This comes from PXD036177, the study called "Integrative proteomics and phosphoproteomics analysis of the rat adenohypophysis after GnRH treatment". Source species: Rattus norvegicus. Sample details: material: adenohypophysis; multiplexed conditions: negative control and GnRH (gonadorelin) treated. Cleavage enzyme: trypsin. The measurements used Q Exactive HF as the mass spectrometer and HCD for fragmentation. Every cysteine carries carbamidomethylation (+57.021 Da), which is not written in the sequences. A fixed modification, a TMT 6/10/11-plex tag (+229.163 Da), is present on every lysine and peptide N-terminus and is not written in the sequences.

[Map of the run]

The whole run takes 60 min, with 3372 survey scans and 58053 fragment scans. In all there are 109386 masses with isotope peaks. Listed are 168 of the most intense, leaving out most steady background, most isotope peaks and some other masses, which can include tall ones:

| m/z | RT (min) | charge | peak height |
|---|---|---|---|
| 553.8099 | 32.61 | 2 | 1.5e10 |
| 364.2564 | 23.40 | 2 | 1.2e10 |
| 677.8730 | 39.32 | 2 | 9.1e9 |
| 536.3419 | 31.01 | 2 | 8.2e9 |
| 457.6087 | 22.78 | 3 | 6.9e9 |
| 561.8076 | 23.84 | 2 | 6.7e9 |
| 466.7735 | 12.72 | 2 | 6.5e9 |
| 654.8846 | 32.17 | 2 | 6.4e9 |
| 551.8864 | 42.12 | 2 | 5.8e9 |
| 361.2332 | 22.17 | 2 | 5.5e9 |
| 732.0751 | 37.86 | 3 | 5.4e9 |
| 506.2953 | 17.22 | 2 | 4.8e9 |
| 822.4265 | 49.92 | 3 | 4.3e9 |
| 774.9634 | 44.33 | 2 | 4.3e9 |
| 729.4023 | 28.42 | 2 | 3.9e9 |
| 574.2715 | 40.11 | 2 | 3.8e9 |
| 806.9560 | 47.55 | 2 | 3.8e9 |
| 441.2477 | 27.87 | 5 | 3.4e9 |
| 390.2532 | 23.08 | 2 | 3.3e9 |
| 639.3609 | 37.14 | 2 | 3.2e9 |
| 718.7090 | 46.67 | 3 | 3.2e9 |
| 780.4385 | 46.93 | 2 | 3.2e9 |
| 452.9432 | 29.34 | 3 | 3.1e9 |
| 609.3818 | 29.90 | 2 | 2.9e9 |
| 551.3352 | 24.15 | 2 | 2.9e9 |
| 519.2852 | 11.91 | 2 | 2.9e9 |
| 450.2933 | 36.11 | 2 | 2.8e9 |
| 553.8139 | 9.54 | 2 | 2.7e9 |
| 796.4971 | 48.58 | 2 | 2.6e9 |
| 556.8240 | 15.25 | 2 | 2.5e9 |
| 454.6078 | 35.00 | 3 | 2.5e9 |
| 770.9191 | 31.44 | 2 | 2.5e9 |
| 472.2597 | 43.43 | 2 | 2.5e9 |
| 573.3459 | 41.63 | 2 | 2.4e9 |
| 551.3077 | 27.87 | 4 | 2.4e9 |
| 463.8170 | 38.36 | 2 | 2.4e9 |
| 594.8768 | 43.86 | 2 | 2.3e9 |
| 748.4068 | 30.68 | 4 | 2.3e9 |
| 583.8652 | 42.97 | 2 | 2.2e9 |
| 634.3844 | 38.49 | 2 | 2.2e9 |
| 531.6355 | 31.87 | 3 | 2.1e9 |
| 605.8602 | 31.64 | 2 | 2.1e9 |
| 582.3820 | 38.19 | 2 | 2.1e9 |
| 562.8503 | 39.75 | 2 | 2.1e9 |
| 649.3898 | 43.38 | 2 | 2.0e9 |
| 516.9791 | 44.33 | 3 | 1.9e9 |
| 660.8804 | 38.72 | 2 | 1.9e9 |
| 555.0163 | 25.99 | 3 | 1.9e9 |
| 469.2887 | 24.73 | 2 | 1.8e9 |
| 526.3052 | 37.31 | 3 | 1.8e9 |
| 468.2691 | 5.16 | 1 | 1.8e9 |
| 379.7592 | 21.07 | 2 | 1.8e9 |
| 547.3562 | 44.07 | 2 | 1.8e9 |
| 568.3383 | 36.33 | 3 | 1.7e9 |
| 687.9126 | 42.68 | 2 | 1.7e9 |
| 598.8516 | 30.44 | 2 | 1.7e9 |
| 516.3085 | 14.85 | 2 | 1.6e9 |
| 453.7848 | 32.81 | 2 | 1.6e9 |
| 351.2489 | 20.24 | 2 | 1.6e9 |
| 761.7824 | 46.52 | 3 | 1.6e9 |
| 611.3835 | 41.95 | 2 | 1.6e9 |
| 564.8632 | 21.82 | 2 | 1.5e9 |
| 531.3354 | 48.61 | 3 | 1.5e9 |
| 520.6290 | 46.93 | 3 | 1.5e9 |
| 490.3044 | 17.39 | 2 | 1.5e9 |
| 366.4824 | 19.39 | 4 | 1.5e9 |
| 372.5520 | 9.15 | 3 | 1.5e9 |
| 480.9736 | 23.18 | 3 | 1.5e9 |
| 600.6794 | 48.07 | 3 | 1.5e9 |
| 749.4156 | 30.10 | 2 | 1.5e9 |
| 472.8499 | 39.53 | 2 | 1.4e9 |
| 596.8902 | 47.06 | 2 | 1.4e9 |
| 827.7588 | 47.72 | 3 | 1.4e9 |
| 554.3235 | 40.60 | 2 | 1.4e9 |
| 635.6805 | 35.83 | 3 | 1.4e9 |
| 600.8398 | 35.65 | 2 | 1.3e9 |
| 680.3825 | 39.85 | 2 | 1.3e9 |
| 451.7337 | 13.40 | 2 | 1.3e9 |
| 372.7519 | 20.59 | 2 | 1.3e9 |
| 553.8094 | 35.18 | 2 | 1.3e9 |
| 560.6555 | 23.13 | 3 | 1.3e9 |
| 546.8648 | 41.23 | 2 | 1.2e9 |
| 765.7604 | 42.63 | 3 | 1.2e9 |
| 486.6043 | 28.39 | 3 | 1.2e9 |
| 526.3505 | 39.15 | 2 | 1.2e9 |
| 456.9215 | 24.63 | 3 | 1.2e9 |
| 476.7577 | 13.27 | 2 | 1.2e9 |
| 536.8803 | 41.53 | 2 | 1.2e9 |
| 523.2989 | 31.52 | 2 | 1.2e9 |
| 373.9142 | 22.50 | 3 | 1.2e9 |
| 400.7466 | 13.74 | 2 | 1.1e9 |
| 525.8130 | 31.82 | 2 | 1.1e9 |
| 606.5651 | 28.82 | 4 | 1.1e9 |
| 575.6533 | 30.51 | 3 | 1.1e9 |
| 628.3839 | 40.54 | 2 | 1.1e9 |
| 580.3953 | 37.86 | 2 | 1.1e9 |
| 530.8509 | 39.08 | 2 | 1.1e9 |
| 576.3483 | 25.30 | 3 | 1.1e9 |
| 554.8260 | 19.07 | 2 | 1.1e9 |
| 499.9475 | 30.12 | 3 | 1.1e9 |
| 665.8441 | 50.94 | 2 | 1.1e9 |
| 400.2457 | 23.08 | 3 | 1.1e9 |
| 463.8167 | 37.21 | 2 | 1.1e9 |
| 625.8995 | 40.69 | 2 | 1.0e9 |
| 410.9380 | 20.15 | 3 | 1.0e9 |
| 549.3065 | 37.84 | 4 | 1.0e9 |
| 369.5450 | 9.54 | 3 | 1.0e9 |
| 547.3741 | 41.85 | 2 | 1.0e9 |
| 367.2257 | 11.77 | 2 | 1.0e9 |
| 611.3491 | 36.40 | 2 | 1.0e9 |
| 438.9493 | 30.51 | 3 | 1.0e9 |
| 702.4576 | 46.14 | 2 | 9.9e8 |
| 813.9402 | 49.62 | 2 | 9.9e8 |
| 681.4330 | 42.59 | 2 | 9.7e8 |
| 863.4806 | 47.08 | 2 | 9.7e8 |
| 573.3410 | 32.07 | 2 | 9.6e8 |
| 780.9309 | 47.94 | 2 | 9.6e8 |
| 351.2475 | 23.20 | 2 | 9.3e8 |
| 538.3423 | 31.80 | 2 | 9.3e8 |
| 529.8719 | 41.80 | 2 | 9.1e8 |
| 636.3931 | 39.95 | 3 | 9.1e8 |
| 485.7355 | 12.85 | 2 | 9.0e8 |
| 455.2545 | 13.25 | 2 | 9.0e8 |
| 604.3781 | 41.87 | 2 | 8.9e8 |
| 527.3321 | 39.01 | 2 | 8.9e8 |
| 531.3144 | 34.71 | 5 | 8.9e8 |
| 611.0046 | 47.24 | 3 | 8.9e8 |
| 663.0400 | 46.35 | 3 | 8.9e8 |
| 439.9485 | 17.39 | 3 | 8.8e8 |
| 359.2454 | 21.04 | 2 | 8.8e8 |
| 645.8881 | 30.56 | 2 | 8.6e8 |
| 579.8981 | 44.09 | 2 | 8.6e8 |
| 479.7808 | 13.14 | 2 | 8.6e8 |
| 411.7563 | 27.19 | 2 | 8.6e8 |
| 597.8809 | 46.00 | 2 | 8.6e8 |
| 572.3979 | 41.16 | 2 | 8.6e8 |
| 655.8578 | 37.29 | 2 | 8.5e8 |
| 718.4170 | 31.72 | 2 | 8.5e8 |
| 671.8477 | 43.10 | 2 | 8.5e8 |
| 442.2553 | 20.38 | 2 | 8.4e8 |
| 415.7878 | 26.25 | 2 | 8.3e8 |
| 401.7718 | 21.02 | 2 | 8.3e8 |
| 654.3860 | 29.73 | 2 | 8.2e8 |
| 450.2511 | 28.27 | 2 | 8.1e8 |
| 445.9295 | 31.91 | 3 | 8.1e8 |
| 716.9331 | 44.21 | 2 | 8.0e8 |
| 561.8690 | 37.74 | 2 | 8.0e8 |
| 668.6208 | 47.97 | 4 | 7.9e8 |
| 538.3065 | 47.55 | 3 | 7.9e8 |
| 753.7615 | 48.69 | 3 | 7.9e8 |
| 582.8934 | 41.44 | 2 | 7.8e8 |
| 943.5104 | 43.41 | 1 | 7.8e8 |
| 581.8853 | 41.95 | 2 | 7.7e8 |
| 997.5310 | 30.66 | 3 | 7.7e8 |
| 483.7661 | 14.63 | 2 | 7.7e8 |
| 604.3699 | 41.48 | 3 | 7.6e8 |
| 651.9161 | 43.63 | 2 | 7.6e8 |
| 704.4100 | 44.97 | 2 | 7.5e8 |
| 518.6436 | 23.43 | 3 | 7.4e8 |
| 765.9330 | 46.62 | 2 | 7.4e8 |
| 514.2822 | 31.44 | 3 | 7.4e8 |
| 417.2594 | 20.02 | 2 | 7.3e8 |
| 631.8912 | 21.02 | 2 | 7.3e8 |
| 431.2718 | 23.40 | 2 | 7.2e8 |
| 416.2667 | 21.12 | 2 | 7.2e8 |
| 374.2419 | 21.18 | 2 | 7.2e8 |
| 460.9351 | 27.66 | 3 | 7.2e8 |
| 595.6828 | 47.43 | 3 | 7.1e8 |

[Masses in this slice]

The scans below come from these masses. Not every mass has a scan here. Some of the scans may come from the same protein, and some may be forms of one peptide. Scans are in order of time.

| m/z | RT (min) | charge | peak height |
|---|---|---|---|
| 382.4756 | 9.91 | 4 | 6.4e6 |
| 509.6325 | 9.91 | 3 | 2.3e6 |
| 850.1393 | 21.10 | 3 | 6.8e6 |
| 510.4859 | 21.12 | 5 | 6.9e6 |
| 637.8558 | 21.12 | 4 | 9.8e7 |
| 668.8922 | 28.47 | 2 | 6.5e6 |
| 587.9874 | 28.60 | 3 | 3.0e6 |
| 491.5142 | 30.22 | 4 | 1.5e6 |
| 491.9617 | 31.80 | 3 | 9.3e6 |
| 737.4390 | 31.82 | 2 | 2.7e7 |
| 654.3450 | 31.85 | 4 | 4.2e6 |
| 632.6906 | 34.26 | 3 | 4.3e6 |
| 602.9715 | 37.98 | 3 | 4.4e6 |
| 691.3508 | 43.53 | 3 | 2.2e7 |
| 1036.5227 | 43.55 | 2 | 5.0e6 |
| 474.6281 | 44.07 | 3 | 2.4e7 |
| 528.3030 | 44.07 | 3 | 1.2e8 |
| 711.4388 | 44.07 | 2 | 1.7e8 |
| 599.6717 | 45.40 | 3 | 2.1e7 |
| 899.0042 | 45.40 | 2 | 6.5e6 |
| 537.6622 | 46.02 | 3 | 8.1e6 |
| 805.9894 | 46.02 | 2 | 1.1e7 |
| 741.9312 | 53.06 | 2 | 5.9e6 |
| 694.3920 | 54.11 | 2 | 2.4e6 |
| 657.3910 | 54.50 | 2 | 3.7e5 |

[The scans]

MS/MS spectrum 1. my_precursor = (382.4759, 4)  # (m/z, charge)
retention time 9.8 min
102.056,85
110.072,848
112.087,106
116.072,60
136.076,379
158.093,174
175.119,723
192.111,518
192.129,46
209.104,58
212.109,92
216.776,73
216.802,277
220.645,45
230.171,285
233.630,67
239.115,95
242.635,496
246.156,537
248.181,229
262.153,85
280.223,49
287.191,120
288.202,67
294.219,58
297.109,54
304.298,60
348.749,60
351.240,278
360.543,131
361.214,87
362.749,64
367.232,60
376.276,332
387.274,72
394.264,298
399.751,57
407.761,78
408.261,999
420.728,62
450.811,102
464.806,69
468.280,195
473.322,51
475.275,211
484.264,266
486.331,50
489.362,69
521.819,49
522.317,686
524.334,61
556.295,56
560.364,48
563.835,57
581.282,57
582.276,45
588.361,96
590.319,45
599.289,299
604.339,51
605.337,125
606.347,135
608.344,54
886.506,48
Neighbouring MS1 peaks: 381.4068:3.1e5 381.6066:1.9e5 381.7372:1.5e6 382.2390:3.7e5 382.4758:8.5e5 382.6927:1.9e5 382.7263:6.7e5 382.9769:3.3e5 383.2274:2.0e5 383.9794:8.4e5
Top candidate: KNNIDTHAR, 99%
From: Nardilysin (Nrdc, P47245)
Identified fragments:
Imm-H	110.072
Imm-R-NH3	112.087
y1-NH3	158.093
y1	175.119
y3++	192.111
internal-HA	209.104
whole tag	230.171
y4-H2O++	233.630
internal-TH	239.115
y4++	242.635
y2	246.156
b1++	294.219
b2++	351.240
b3-NH3++	399.751
b3++	408.261
b4++	464.806
y4	484.264
b5++	522.317
b6-H2O++	563.835
y5-H2O	581.282
y5	599.289

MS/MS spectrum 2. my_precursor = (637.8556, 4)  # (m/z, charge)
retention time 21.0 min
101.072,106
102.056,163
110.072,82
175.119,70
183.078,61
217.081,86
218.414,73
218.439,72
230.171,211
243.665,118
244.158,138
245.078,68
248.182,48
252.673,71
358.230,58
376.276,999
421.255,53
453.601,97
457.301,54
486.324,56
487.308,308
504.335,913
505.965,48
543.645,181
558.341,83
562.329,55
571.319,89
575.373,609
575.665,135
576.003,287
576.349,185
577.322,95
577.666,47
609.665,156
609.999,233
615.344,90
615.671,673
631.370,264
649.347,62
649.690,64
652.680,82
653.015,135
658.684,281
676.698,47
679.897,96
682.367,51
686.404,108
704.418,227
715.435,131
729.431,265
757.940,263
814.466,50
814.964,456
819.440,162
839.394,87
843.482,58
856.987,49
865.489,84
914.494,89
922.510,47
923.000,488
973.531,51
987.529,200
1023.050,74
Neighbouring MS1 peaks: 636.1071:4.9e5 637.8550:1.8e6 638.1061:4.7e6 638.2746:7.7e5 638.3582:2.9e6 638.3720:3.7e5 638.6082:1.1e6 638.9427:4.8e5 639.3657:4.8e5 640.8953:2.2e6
Top candidate: RKPEYEPVGNTDEAQK, 99%
From: ADP-ribosylation factor GTPase-activating protein 3 (Arfgap3, Q4KLN7)
Identified fragments:
Imm-Q	101.072
Imm-E	102.056
internal-TD	217.081
whole tag	230.171
y2-NH3++	244.158
internal-DE	245.078
y2++	252.673
y1	376.276
b6+++	421.255
b7+++	453.601
y2-H2O	486.324
y2-NH3	487.308
y2	504.335
b10+++	543.645
y3-NH3	558.341
y3	575.373
b11+++	577.322
b12+++	615.671
b6++	631.370
b13+++	658.684
b7++	679.897
b14+++	682.367
y4-H2O	686.404
y4	704.418
b8++	729.431
b9++	757.940
b10++	814.964
y5	819.440
b11++	865.489
b12-NH3++	914.494
b12++	923.000
b13++	987.529
b14++	1023.050

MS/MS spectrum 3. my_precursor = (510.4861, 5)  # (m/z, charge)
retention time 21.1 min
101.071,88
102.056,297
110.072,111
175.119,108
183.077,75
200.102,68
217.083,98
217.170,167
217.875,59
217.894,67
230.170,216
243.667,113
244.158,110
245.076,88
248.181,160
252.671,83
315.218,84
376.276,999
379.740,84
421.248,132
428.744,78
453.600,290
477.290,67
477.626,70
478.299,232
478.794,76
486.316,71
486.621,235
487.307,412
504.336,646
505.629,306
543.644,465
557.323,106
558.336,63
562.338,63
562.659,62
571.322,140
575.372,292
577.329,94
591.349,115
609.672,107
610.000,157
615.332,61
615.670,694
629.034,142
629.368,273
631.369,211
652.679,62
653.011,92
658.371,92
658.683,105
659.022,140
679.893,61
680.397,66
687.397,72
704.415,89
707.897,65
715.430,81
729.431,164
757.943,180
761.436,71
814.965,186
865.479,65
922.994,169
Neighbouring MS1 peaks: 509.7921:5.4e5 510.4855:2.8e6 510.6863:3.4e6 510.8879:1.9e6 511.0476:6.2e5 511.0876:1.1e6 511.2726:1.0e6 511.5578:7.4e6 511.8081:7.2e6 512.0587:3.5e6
Same neutral mass as scan 2, in a different charge state and at about the same time. The peaks in common include scan 2's b12++, b12+++, b13+++, y1, y2, y2++, y3 and y4.
Top candidate: RKPEYEPVGNTDEAQK, 99%
From: ADP-ribosylation factor GTPase-activating protein 3 (Arfgap3, Q4KLN7)
Identified fragments:
Imm-Q	101.071
Imm-E	102.056
internal-AQ	200.102
internal-TD	217.083
whole tag	230.170
y2-NH3++	244.158
internal-DE	245.076
y2++	252.671
y1	376.276
b6+++	421.248
b7+++	453.600
b8+++	486.621
y2-NH3	487.307
y2	504.336
b9+++	505.629
b10+++	543.644
y3	575.372
b11+++	577.329
b12+++	615.670
b6++	631.369
b13+++	658.683
b13+++ 13C	659.022
b7++	679.893
b7++ 13C	680.397
y4	704.415
b8++	729.431
b9++	757.943
b10++	814.965
b11++	865.479
b12++	922.994

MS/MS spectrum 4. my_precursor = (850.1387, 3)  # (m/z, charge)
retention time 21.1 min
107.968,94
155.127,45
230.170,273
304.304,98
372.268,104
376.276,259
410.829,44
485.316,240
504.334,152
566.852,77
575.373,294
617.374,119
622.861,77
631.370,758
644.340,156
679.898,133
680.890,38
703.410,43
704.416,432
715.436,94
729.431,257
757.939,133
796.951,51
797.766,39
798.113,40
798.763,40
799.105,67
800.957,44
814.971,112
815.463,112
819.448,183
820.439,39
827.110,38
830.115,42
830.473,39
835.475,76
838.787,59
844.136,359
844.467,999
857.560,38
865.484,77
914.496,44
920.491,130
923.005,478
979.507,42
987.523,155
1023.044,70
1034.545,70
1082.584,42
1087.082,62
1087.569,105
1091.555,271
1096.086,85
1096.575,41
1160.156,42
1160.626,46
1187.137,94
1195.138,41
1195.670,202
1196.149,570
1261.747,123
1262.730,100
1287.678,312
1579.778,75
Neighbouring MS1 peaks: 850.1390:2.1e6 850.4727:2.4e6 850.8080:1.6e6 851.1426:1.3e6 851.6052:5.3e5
Same neutral mass as scan 3, at another charge and at about the same time. Shared peaks include scan 3's b9++, b10++, b11++, b12++, y1, y2, y3 and y4.
Top candidate: RKPEYEPVGNTDEAQK, 99%
From: ADP-ribosylation factor GTPase-activating protein 3 (Arfgap3, Q4KLN7)
Identified fragments:
whole tag	230.170
b2++	372.268
y1	376.276
b4++	485.316
y2	504.334
b5++	566.852
y3	575.373
b6-NH3++	622.861
b6++	631.370
y10++	644.340
b7++	679.898
y4	704.416
b8++	729.431
b9++	757.939
b10++	814.971
y5	819.448
parent-H2O+++	844.136
parent-NH3+++	844.467
b11++	865.484
b12-NH3++	914.496
y6	920.491
b12++	923.005
b13++	987.523
b14++	1023.044
y7	1034.545
b15++	1087.082
y8	1091.555
b6	1261.747
y10	1287.678
y12	1579.778

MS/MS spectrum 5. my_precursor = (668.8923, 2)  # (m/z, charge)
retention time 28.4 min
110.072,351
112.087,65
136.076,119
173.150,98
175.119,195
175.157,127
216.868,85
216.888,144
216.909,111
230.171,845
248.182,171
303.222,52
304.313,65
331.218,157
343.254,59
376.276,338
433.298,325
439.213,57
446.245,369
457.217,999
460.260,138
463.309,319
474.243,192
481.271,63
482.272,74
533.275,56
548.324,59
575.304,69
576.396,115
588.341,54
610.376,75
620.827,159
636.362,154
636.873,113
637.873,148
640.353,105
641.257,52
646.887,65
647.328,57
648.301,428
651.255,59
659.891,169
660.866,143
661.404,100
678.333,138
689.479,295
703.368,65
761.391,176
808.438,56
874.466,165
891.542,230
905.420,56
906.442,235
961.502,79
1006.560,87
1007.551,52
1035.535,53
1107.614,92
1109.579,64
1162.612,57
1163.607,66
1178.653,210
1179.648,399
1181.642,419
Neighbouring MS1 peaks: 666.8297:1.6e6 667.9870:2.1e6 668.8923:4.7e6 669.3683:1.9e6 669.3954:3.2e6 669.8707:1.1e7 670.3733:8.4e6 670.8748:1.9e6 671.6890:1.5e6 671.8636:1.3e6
Top candidate: TDSDIISK, 99%
From: Small nuclear ribonucleoprotein polypeptide B2 (Snrpb2, A0ABK0KZ46)
Identified fragments:
whole tag	230.171
a1	303.222
b1	331.218
y1	376.276
b2	446.245
y2	463.309
b3	533.275
y3	576.396
b4	648.301
parent-H2O++	659.891
y4	689.479
b5	761.391
b6	874.466
y6	891.542
b7	961.502
y7	1006.560

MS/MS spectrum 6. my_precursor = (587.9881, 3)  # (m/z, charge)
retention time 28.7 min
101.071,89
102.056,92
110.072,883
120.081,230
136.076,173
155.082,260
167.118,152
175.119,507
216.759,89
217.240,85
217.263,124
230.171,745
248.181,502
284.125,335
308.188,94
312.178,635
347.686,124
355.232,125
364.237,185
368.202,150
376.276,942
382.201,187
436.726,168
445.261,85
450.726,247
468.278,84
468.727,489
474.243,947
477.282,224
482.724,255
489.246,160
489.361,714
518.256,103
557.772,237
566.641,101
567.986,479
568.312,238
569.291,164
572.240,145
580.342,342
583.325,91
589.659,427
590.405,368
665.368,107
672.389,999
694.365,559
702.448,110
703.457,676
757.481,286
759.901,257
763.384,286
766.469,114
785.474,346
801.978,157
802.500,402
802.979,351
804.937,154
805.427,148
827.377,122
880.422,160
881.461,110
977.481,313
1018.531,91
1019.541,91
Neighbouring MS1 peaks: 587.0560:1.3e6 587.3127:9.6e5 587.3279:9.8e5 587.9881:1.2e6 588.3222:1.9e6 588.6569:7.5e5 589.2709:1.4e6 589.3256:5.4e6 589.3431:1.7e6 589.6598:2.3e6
Top candidate: GGTLGGIPGEPAVDHR, 90%
From: Family with sequence similarity 193, member B (Fam193b, A0A8I6A731)
Identified fragments:
Imm-E	102.056
Imm-H	110.072
y1	175.119
whole tag	230.171
internal-PGE	284.125
y2	312.178
y6++	347.686
b3	445.261
y9++	489.246
b6	672.389
y6	694.365
a7	757.481
b7	785.474
y8	880.422
y9	977.481

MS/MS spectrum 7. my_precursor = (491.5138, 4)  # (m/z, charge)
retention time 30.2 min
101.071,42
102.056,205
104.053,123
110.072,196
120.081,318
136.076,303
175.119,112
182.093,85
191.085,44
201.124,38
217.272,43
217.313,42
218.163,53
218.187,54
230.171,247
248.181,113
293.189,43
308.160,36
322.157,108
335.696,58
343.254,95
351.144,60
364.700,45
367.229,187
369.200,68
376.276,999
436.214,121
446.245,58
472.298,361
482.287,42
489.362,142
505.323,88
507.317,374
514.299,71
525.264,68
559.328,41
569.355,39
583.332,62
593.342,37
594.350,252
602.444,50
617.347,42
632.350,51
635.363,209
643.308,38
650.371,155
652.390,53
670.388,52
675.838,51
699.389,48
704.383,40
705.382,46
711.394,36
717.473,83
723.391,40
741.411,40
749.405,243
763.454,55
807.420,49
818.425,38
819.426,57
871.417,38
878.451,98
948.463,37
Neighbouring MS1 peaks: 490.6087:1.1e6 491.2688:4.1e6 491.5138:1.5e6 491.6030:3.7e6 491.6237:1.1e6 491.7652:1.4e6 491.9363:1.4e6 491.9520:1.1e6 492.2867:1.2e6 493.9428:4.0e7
Top candidate: HFVGM(ox)LPEKDCR, 98%
From: Destrin (Dstn, Q7M0E3)
Identified fragments:
Imm-E	102.056
Imm-M	104.053
Imm-H	110.072
Imm-F	120.081
y1	175.119
whole tag	230.171
b4++	335.696
b1	367.229
b2	514.299
b4	670.388
y9++	675.838
y4	807.420

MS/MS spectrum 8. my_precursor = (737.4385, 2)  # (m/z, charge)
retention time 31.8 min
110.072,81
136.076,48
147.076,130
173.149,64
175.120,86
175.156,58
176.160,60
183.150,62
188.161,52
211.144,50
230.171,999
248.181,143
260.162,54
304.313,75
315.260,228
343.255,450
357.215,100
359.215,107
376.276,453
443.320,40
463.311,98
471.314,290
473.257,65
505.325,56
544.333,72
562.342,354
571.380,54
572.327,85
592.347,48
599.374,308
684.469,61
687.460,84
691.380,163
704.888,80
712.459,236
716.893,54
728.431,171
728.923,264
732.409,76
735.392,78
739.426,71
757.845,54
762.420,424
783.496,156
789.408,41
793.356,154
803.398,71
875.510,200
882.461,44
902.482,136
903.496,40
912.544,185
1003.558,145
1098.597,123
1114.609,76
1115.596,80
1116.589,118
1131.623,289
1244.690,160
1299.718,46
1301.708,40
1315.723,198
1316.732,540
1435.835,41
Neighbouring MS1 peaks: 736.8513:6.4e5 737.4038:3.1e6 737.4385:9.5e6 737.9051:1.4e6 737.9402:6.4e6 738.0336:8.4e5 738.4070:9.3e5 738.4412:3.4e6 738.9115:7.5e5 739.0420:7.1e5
Top candidate: IQQIAEGEK, 99%
From: Flotillin-2 (Flot2, Q9Z2S9)
Identified fragments:
whole tag	230.171
a1	315.260
b1	343.255
y1	376.276
a2	443.320
b2	471.314
y2	505.325
y3-H2O	544.333
y3	562.342
a3	571.380
b3	599.374
y4	691.380
b4	712.459
parent-H2O++	728.431
parent-NH3++	728.923
y5	762.420
b5	783.496
y6	875.510
b6	912.544
y7	1003.558
b8	1098.597
y8-NH3	1114.609
y8	1131.623
Probable second peptide in the scan: ENVYFESK [z=2] - y2 463.311, b2 473.257, b3 572.327, y3 592.347, b4 735.392, b5 882.461, y5 902.482, y7 1115.596

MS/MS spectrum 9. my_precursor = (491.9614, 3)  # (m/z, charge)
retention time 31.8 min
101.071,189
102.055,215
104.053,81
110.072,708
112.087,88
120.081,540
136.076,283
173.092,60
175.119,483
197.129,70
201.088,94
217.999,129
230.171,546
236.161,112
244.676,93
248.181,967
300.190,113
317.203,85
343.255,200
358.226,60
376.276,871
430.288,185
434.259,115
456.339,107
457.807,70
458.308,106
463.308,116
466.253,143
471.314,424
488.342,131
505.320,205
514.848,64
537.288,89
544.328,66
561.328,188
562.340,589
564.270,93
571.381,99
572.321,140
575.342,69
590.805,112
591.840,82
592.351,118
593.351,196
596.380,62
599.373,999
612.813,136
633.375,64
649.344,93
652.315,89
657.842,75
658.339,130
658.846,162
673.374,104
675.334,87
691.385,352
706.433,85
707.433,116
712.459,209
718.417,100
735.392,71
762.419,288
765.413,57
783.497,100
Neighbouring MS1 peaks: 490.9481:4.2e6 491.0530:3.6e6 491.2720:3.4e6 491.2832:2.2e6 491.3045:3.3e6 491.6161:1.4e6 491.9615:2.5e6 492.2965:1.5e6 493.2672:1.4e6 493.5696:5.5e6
Same neutral mass as scan 8, in a different charge state and at about the same time. Shared peaks include that scan's b3, b4, b5, y1, y2, y3, y4 and y5.
Top candidate: IQQIAEGEK, 99%
From: Flotillin-2 (Flot2, Q9Z2S9)
Identified fragments:
Imm-Q	101.071
Imm-E	102.055
whole tag	230.171
b1	343.255
y1	376.276
b2	471.314
y2	505.320
y3-H2O	544.328
y3	562.340
a3	571.381
b3	599.373
y4-H2O	673.374
y4	691.385
b4	712.459
y5	762.419
b5	783.497

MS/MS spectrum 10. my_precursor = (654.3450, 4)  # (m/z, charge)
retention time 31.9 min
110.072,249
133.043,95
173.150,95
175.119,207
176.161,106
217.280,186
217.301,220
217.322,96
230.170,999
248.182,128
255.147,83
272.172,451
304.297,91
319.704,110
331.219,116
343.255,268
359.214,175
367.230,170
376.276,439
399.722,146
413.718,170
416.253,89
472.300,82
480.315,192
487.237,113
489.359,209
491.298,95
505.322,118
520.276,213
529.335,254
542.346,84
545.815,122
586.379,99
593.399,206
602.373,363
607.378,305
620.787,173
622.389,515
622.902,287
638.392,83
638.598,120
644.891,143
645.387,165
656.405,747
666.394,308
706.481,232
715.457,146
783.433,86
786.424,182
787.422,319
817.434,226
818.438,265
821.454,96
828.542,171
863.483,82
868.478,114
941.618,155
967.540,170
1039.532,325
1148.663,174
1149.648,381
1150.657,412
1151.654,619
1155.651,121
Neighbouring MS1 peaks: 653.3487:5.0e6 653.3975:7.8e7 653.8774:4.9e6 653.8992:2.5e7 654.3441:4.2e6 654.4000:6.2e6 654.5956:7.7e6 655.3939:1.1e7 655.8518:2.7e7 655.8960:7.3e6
Top candidate: WLHCM(ox)TDDPPTTKPLTAR, 90%
From: NADH dehydrogenase [ubiquinone] 1 alpha subcomplex subunit 12 (Ndufa12, F1LXA0)
Identified fragments:
Imm-H	110.072
Imm-C(cam)	133.043
y1	175.119
whole tag	230.170
b4++	413.718
b1	416.253
b5++	487.237
b2	529.335
y9++	607.378
a3	638.392
b3	666.394
y13++	821.454
Probable second peptide in the scan: HLILPEK [z=2] - y1 376.276, b2 480.315, y2 505.322, b3 593.399, y3 602.373, b4 706.481, y4 715.457, y5 828.542

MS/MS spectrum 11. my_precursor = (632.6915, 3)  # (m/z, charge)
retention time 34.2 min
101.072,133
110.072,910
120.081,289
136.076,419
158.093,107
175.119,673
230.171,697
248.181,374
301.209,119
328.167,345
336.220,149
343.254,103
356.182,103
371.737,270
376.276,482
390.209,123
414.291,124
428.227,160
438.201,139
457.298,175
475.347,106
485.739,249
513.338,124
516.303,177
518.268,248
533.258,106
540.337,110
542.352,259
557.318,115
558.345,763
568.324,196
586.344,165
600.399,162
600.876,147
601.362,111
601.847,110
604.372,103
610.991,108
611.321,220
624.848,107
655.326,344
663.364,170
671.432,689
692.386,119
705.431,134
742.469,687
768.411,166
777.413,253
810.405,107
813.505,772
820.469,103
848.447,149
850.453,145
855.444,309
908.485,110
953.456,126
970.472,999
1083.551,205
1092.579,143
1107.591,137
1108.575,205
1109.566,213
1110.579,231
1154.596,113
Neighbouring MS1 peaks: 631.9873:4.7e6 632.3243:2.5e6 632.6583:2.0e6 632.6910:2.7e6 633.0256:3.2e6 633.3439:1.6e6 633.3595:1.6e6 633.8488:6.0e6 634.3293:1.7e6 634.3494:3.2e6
Top candidate: LGGTIAAINSIHQNTR at M+1, 90%
Identified fragments:
Imm-Q	101.072
Imm-H	110.072
y1-NH3	158.093
y1	175.119
whole tag	230.171
y5++	328.167
b1	343.254
y3	390.209
y7++	428.227
b3	457.298
y4	518.268
b4-H2O	540.337
b4	558.345
y5	655.326
b5	671.432
b6	742.469
y6	768.411
b7	813.505
y7	855.444

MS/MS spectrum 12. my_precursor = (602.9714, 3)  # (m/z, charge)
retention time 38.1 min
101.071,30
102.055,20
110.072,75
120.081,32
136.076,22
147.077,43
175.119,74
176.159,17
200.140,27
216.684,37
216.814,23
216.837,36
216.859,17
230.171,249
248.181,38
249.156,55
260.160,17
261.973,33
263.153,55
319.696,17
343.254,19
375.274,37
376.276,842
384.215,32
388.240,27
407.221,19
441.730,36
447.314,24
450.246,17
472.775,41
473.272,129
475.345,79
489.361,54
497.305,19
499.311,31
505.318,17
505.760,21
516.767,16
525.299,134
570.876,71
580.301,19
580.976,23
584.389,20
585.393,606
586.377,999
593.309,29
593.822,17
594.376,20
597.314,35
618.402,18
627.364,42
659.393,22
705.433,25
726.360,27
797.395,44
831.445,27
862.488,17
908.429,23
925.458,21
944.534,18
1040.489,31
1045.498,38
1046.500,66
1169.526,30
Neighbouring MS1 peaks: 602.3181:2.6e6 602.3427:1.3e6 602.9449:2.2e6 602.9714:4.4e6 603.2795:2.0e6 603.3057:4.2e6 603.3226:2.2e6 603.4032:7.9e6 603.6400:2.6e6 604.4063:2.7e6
Top candidate: ASHIEDQAEQFFR, 99%
From: GPI-anchor transamidase (Pigk, A6HWM4)
Identified fragments:
Imm-Q	101.071
Imm-E	102.055
Imm-H	110.072
Imm-F	120.081
y1	175.119
whole tag	230.171
b3++	263.153
b4++	319.696
b5++	384.215
b2	388.240
b6++	441.730
a3	497.305
b7++	505.760
b3	525.299
y4	597.314
y5	726.360
y6	797.395
y7-NH3	908.429
y7	925.458
y8	1040.489
y9	1169.526

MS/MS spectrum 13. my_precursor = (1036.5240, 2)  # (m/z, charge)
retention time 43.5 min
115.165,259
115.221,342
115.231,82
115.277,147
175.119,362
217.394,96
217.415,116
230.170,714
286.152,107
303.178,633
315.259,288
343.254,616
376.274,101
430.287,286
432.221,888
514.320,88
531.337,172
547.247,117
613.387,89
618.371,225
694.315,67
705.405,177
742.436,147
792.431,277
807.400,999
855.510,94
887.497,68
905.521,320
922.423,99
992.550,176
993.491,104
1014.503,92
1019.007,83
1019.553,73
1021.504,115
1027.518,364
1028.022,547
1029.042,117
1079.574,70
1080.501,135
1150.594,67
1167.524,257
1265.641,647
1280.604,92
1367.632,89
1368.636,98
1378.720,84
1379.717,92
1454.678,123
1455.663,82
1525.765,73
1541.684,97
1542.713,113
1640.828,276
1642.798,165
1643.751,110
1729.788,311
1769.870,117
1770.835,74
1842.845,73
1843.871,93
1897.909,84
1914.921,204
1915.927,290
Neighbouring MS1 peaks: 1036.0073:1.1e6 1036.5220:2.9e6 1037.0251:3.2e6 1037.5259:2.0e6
Top candidate: LSTSSSISSADLFDEQR, 99%
From: ADP-ribosylation factor GTPase-activating protein 3 (Arfgap3, Q4KLN7)
Identified fragments:
y1	175.119
whole tag	230.170
y2-NH3	286.152
y2	303.178
a1	315.259
b1	343.254
b2	430.287
y3	432.221
b3	531.337
y4	547.247
b4	618.371
y5	694.315
b5	705.405
b6	792.431
y6	807.400
b7-H2O	887.497
b7	905.521
y7	922.423
b8	992.550
parent-H2O++	1027.518
parent-NH3++	1028.022
b9	1079.574
y9	1080.501
b10	1150.594
y10	1167.524
b11	1265.641
y11	1280.604
y12	1367.632
y12 13C	1368.636
b12	1378.720
b12 13C	1379.717
y13	1454.678
b13	1525.765
y14	1541.684
b14	1640.828
y16	1729.788
b15	1769.870
b16	1897.909

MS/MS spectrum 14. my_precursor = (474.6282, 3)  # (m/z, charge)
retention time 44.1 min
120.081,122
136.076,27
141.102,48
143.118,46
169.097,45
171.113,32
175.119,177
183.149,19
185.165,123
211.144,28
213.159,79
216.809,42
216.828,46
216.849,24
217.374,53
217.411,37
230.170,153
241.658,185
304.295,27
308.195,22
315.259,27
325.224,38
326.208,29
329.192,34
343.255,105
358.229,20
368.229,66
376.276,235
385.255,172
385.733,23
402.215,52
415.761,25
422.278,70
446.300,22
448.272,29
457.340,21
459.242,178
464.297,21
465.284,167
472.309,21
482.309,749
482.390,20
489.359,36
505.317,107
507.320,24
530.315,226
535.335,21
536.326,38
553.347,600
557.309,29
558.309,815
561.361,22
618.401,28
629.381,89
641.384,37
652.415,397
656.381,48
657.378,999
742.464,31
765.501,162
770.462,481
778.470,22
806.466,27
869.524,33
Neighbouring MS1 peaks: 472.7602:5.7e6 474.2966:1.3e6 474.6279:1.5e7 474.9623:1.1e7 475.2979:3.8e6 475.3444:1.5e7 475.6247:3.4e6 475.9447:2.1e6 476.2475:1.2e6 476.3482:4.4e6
Top candidate: GDGVVLVAPPLR, 99%
From: U6 snRNA-associated Sm-like protein LSm3 (Lsm3, A6IBA3)
Identified fragments:
internal-AP-CO	141.102
internal-VA-CO	143.118
internal-AP	169.097
internal-VA	171.113
y1	175.119
internal-PL-CO	183.149
internal-VL-CO	185.165
internal-PL	211.144
internal-VL	213.159
whole tag	230.170
y4++	241.658
internal-PPL	308.195
y3-NH3	368.229
y3	385.255
b2	402.215
b3	459.242
y4-H2O	464.297
y4-NH3	465.284
y4	482.309
a4	530.315
y5-NH3	536.326
y5	553.347
b4	558.309
a5	629.381
y6	652.415
b5	657.378
a6	742.464
y7	765.501
b6	770.462
b7	869.524

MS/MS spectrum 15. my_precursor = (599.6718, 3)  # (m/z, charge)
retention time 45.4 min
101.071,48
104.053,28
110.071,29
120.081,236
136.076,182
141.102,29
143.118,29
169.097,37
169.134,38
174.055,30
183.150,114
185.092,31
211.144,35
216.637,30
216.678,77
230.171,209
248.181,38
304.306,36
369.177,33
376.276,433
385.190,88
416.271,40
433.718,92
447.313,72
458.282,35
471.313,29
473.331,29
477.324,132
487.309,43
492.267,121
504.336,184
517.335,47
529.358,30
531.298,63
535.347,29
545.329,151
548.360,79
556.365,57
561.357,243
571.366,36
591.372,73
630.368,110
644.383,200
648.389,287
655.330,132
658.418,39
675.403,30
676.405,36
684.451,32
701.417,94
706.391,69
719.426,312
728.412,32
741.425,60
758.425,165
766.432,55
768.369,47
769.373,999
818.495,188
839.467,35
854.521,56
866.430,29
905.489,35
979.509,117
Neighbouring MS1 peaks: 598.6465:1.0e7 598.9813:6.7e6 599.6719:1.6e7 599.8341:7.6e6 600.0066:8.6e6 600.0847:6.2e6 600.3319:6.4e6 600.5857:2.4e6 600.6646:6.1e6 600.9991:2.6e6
Top candidate: DFYNPLVASGQK, 99%
From: Claudin (Cldn4, Q5XIT8)
Identified fragments:
Imm-Q	101.071
Imm-F	120.081
Imm-Y	136.076
internal-PL-CO	183.150
internal-PL	211.144
whole tag	230.171
y1	376.276
y2-NH3	487.309
b2	492.267
y2	504.336
y3	561.357
y4	648.389
b3	655.330
y5-H2O	701.417
y5	719.426
b4	769.373
y6	818.495
b5	866.430
b6	979.509
Probable second peptide in the scan: SVIDPIPAPVGDSNVDSGAK [z=4] - b2 416.271, y2 447.313, b3 529.358, b4 644.383, y5 706.391, b6 854.521

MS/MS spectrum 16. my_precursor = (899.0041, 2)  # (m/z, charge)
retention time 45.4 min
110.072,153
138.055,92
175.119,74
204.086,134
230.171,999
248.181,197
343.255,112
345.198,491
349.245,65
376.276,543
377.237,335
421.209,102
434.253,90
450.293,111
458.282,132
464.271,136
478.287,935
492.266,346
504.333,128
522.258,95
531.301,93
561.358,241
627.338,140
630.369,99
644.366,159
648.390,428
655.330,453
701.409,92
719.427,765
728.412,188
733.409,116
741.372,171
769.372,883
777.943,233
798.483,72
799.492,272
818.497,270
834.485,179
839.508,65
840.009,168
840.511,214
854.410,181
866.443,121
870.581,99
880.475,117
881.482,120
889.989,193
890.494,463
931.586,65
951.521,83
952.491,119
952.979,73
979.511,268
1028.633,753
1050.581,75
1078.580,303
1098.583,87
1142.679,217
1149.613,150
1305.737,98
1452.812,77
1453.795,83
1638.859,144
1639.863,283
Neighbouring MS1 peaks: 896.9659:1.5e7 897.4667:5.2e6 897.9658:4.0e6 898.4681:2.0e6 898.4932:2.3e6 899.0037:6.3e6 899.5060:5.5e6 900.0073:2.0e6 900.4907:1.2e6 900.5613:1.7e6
Same neutral mass as scan 15, in a different charge state and at about the same time. Recurring here: that scan's b4, b6, y1, y2, y3, y4, y5 and y6.
Top candidate: DFYNPLVASGQK, 99%
From: Claudin (Cldn4, Q5XIT8)
Identified fragments:
whole tag	230.171
b1	345.198
y1	376.276
a2	464.271
b2	492.266
y2	504.333
y3	561.358
a3	627.338
y10-H2O++	644.366
y4	648.390
b3	655.330
y5-H2O	701.409
y5	719.427
b4	769.372
y6	818.497
parent-H2O++	889.989
parent-NH3++	890.494
y7	931.586
a6	951.521
b6	979.511
y8	1028.633
a7	1050.581
b7	1078.580
y9	1142.679
b8	1149.613
y10	1305.737
y11	1452.812

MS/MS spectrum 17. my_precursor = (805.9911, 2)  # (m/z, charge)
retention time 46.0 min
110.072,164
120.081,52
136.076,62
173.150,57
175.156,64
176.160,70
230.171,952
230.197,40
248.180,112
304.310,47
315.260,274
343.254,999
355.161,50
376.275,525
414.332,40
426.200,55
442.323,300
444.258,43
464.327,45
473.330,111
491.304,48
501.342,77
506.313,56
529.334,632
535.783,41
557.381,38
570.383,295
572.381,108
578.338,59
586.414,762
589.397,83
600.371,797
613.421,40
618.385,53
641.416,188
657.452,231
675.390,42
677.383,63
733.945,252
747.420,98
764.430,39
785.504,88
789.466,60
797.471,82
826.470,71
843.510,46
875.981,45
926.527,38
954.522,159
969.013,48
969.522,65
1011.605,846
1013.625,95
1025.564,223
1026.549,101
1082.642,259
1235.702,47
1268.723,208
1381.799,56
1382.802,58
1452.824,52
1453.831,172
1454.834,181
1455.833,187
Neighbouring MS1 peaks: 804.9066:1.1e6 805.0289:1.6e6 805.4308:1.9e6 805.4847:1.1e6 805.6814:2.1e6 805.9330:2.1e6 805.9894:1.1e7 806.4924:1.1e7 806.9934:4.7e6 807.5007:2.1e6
Top candidate: LWAPEQAPLK, 99%
From: Destrin (Dstn, Q7M0E3)
Identified fragments:
whole tag	230.171
a1	315.260
b1	343.254
internal-PEQ	355.161
y1	376.275
internal-APEQ	426.200
a2	501.342
b2	529.334
a3	572.381
y3	586.414
b3	600.371
y4	657.452
y5	785.504
parent-NH3++	797.471
b5	826.470
a6	926.527
b6	954.522
y7	1011.605
b7	1025.564
y8	1082.642
b9	1235.702
y9	1268.723

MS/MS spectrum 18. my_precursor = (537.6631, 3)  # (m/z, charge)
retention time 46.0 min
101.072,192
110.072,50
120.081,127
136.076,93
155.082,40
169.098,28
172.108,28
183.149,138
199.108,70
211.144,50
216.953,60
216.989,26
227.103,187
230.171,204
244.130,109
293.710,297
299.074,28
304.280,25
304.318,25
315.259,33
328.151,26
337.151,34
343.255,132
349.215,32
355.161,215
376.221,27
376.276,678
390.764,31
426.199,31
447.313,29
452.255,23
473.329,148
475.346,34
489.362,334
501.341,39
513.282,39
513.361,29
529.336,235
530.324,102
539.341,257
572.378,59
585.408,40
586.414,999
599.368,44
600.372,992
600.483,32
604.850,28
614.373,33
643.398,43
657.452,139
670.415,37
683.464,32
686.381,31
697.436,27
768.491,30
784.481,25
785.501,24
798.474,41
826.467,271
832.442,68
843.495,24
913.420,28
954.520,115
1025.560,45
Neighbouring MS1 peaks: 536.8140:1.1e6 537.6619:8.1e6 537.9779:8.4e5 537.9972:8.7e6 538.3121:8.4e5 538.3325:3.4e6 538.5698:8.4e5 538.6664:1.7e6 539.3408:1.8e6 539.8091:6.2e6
Same neutral mass as scan 17, at another charge and at about the same time. Shared peaks include scan 17's b3, b5, b6, b7, y1, y3, y4 and y5.
Top candidate: LWAPEQAPLK, 99%
From: Destrin (Dstn, Q7M0E3)
Identified fragments:
Imm-Q	101.072
internal-AP	169.098
internal-PL-CO	183.149
internal-PE-CO	199.108
internal-PL	211.144
internal-PE	227.103
whole tag	230.171
y3++	293.710
a1	315.259
internal-PEQ-H2O	337.151
b1	343.255
internal-PEQ	355.161
y1	376.276
internal-APEQ	426.199
y2	489.362
a2	501.341
b2	529.336
a3	572.378
y3	586.414
b3	600.372
y4	657.452
y5-NH3	768.491
y5	785.501
a5	798.474
b5	826.467
b6	954.520
b7	1025.560

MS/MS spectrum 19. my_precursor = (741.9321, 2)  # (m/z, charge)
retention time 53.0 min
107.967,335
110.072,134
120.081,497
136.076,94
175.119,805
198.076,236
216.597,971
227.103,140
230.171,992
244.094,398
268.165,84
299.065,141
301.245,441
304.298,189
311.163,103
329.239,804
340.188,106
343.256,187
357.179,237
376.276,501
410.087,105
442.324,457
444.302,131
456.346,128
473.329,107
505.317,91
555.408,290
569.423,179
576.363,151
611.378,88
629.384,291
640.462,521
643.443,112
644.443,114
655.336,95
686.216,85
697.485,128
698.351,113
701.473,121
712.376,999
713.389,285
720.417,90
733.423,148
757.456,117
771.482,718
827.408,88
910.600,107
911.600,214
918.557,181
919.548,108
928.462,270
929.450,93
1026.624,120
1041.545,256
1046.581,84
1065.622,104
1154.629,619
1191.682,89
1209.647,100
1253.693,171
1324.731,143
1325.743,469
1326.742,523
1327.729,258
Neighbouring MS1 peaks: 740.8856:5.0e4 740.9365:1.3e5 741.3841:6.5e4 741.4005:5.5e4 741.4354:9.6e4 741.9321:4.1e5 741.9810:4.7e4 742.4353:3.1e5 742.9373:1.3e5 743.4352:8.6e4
Top candidate: VLITDFFGSVR, 99%
From: GPI-anchor transamidase (Pigk, A6HWM4)
Identified fragments:
Imm-F	120.081
y1	175.119
whole tag	230.171
a1	301.245
b1	329.239
b2	442.324
b3	555.408
y6	712.376
parent-NH3++	733.423
b5	771.482
y7	827.408
b6	918.557
y8	928.462
y9	1041.545
b7	1065.622
y10	1154.629

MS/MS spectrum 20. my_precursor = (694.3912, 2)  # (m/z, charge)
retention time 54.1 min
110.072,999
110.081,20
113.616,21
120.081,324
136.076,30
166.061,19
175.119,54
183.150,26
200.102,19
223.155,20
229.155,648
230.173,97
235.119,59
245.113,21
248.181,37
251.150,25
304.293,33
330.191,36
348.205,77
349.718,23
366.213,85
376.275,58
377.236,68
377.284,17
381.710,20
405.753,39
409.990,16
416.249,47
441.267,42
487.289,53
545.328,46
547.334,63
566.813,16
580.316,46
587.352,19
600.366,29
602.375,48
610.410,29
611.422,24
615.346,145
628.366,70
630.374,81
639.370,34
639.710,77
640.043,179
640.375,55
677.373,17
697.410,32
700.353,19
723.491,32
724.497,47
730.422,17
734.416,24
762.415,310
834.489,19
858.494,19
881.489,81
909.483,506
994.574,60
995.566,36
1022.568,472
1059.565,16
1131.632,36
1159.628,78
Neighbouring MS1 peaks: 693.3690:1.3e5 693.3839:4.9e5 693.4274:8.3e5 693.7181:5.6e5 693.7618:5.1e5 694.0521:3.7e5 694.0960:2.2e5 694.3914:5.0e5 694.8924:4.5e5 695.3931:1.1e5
Top candidate: WAQFFIHPL, 99%
From: Nardilysin (Nrdc, P47245)
Identified fragments:
Imm-H	110.072
Imm-F	120.081
internal-AQ	200.102
internal-IH-CO	223.155
y2	229.155
internal-HP	235.119
internal-IH	251.150
y3-H2O	348.205
y3	366.213
b1	416.249
b2	487.289
b7++	580.316
a3	587.352
b3	615.346
a4	734.416
b4	762.415
a5	881.489
b5	909.483
a6	994.574
b6	1022.568
a7	1131.632
b7	1159.628

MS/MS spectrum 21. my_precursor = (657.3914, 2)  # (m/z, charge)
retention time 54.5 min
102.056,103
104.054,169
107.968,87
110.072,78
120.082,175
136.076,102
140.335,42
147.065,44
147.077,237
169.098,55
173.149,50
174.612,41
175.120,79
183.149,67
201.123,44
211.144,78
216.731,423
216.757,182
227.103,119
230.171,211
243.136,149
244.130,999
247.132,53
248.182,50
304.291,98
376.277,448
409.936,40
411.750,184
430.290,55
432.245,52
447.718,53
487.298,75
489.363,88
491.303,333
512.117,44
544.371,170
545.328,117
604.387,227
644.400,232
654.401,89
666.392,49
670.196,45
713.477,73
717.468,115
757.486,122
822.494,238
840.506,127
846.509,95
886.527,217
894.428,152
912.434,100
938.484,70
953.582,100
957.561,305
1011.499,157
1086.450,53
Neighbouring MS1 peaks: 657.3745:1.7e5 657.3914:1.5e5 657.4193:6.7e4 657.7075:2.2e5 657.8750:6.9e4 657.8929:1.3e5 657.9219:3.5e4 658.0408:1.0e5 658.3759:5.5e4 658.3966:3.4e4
Top candidate: MALVLEALPQ, 99%
From: Flotillin-2 (Flot2, Q9Z2S9)
Identified fragments:
Imm-E	102.056
Imm-M	104.054
y1	147.077
y2-NH3	227.103
whole tag	230.171
y2	244.130
b2	432.245
b3	545.328
b4	644.400
b5	757.486
b6	886.527
y9	953.582
b7	957.561

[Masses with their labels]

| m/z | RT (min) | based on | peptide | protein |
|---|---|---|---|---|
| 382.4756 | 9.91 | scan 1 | KNNIDTHAR | Nrdc |
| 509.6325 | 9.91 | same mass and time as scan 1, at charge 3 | KNNIDTHAR | Nrdc |
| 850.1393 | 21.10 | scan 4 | RKPEYEPVGNTDEAQK | Arfgap3 |
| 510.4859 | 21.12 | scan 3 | RKPEYEPVGNTDEAQK | Arfgap3 |
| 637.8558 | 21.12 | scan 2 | RKPEYEPVGNTDEAQK | Arfgap3 |
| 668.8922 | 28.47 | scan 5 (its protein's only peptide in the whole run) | TDSDIISK | Snrpb2 (rests on one peptide) |
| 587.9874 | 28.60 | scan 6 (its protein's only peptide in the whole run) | GGTLGGIPGEPAVDHR | Fam193b (rests on one peptide) |
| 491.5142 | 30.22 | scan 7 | HFVGM(ox)LPEKDCR | Dstn |
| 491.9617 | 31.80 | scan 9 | IQQIAEGEK | Flot2 |
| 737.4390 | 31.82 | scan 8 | IQQIAEGEK | Flot2 |
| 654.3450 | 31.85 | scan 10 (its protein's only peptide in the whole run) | WLHCM(ox)TDDPPTTKPLTAR | Ndufa12 (rests on one peptide) |
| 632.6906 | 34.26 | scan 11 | LGGTIAAINSIHQNTR at M+1 | - |
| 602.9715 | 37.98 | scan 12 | ASHIEDQAEQFFR | Pigk |
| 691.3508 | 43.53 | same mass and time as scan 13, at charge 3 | LSTSSSISSADLFDEQR | Arfgap3 |
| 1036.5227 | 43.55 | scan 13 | LSTSSSISSADLFDEQR | Arfgap3 |
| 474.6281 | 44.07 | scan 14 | GDGVVLVAPPLR | Lsm3 |
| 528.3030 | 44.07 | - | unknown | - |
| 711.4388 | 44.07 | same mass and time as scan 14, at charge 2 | GDGVVLVAPPLR | Lsm3 |
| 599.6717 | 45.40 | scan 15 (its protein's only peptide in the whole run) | DFYNPLVASGQK | Cldn4 (rests on one peptide) |
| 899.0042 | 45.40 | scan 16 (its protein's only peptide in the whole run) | DFYNPLVASGQK | Cldn4 (rests on one peptide) |
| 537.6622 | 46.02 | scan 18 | LWAPEQAPLK | Dstn |
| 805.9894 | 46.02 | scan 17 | LWAPEQAPLK | Dstn |
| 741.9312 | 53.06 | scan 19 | VLITDFFGSVR | Pigk |
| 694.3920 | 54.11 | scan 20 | WAQFFIHPL | Nrdc |
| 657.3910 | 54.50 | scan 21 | MALVLEALPQ | Flot2 |

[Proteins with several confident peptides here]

- Scans 1 and 20: 2 peptides of Nardilysin (Nrdc, P47245). These scans cover residues 301-309 and 368-376 of its 1161 residues.
- Scans 2, 3, 4 and 13: 2 peptides of ADP-ribosylation factor GTPase-activating protein 3 (Arfgap3, Q4KLN7). These scans cover residues 413-428 and 459-475 of its 525 residues.
- Scans 7, 17 and 18: 2 peptides of Destrin (Dstn, Q7M0E3). These scans cover residues 70-81 and 103-112 of its 165 residues.
- Scans 8, 9 and 21: 2 peptides of Flotillin-2 (Flot2, Q9Z2S9). These scans cover residues 297-305 and 357-366 of its 428 residues.
- Scans 12 and 19: 2 peptides of GPI-anchor transamidase (Pigk, A6HWM4). These scans cover residues 27-39 and 298-308 of its 395 residues.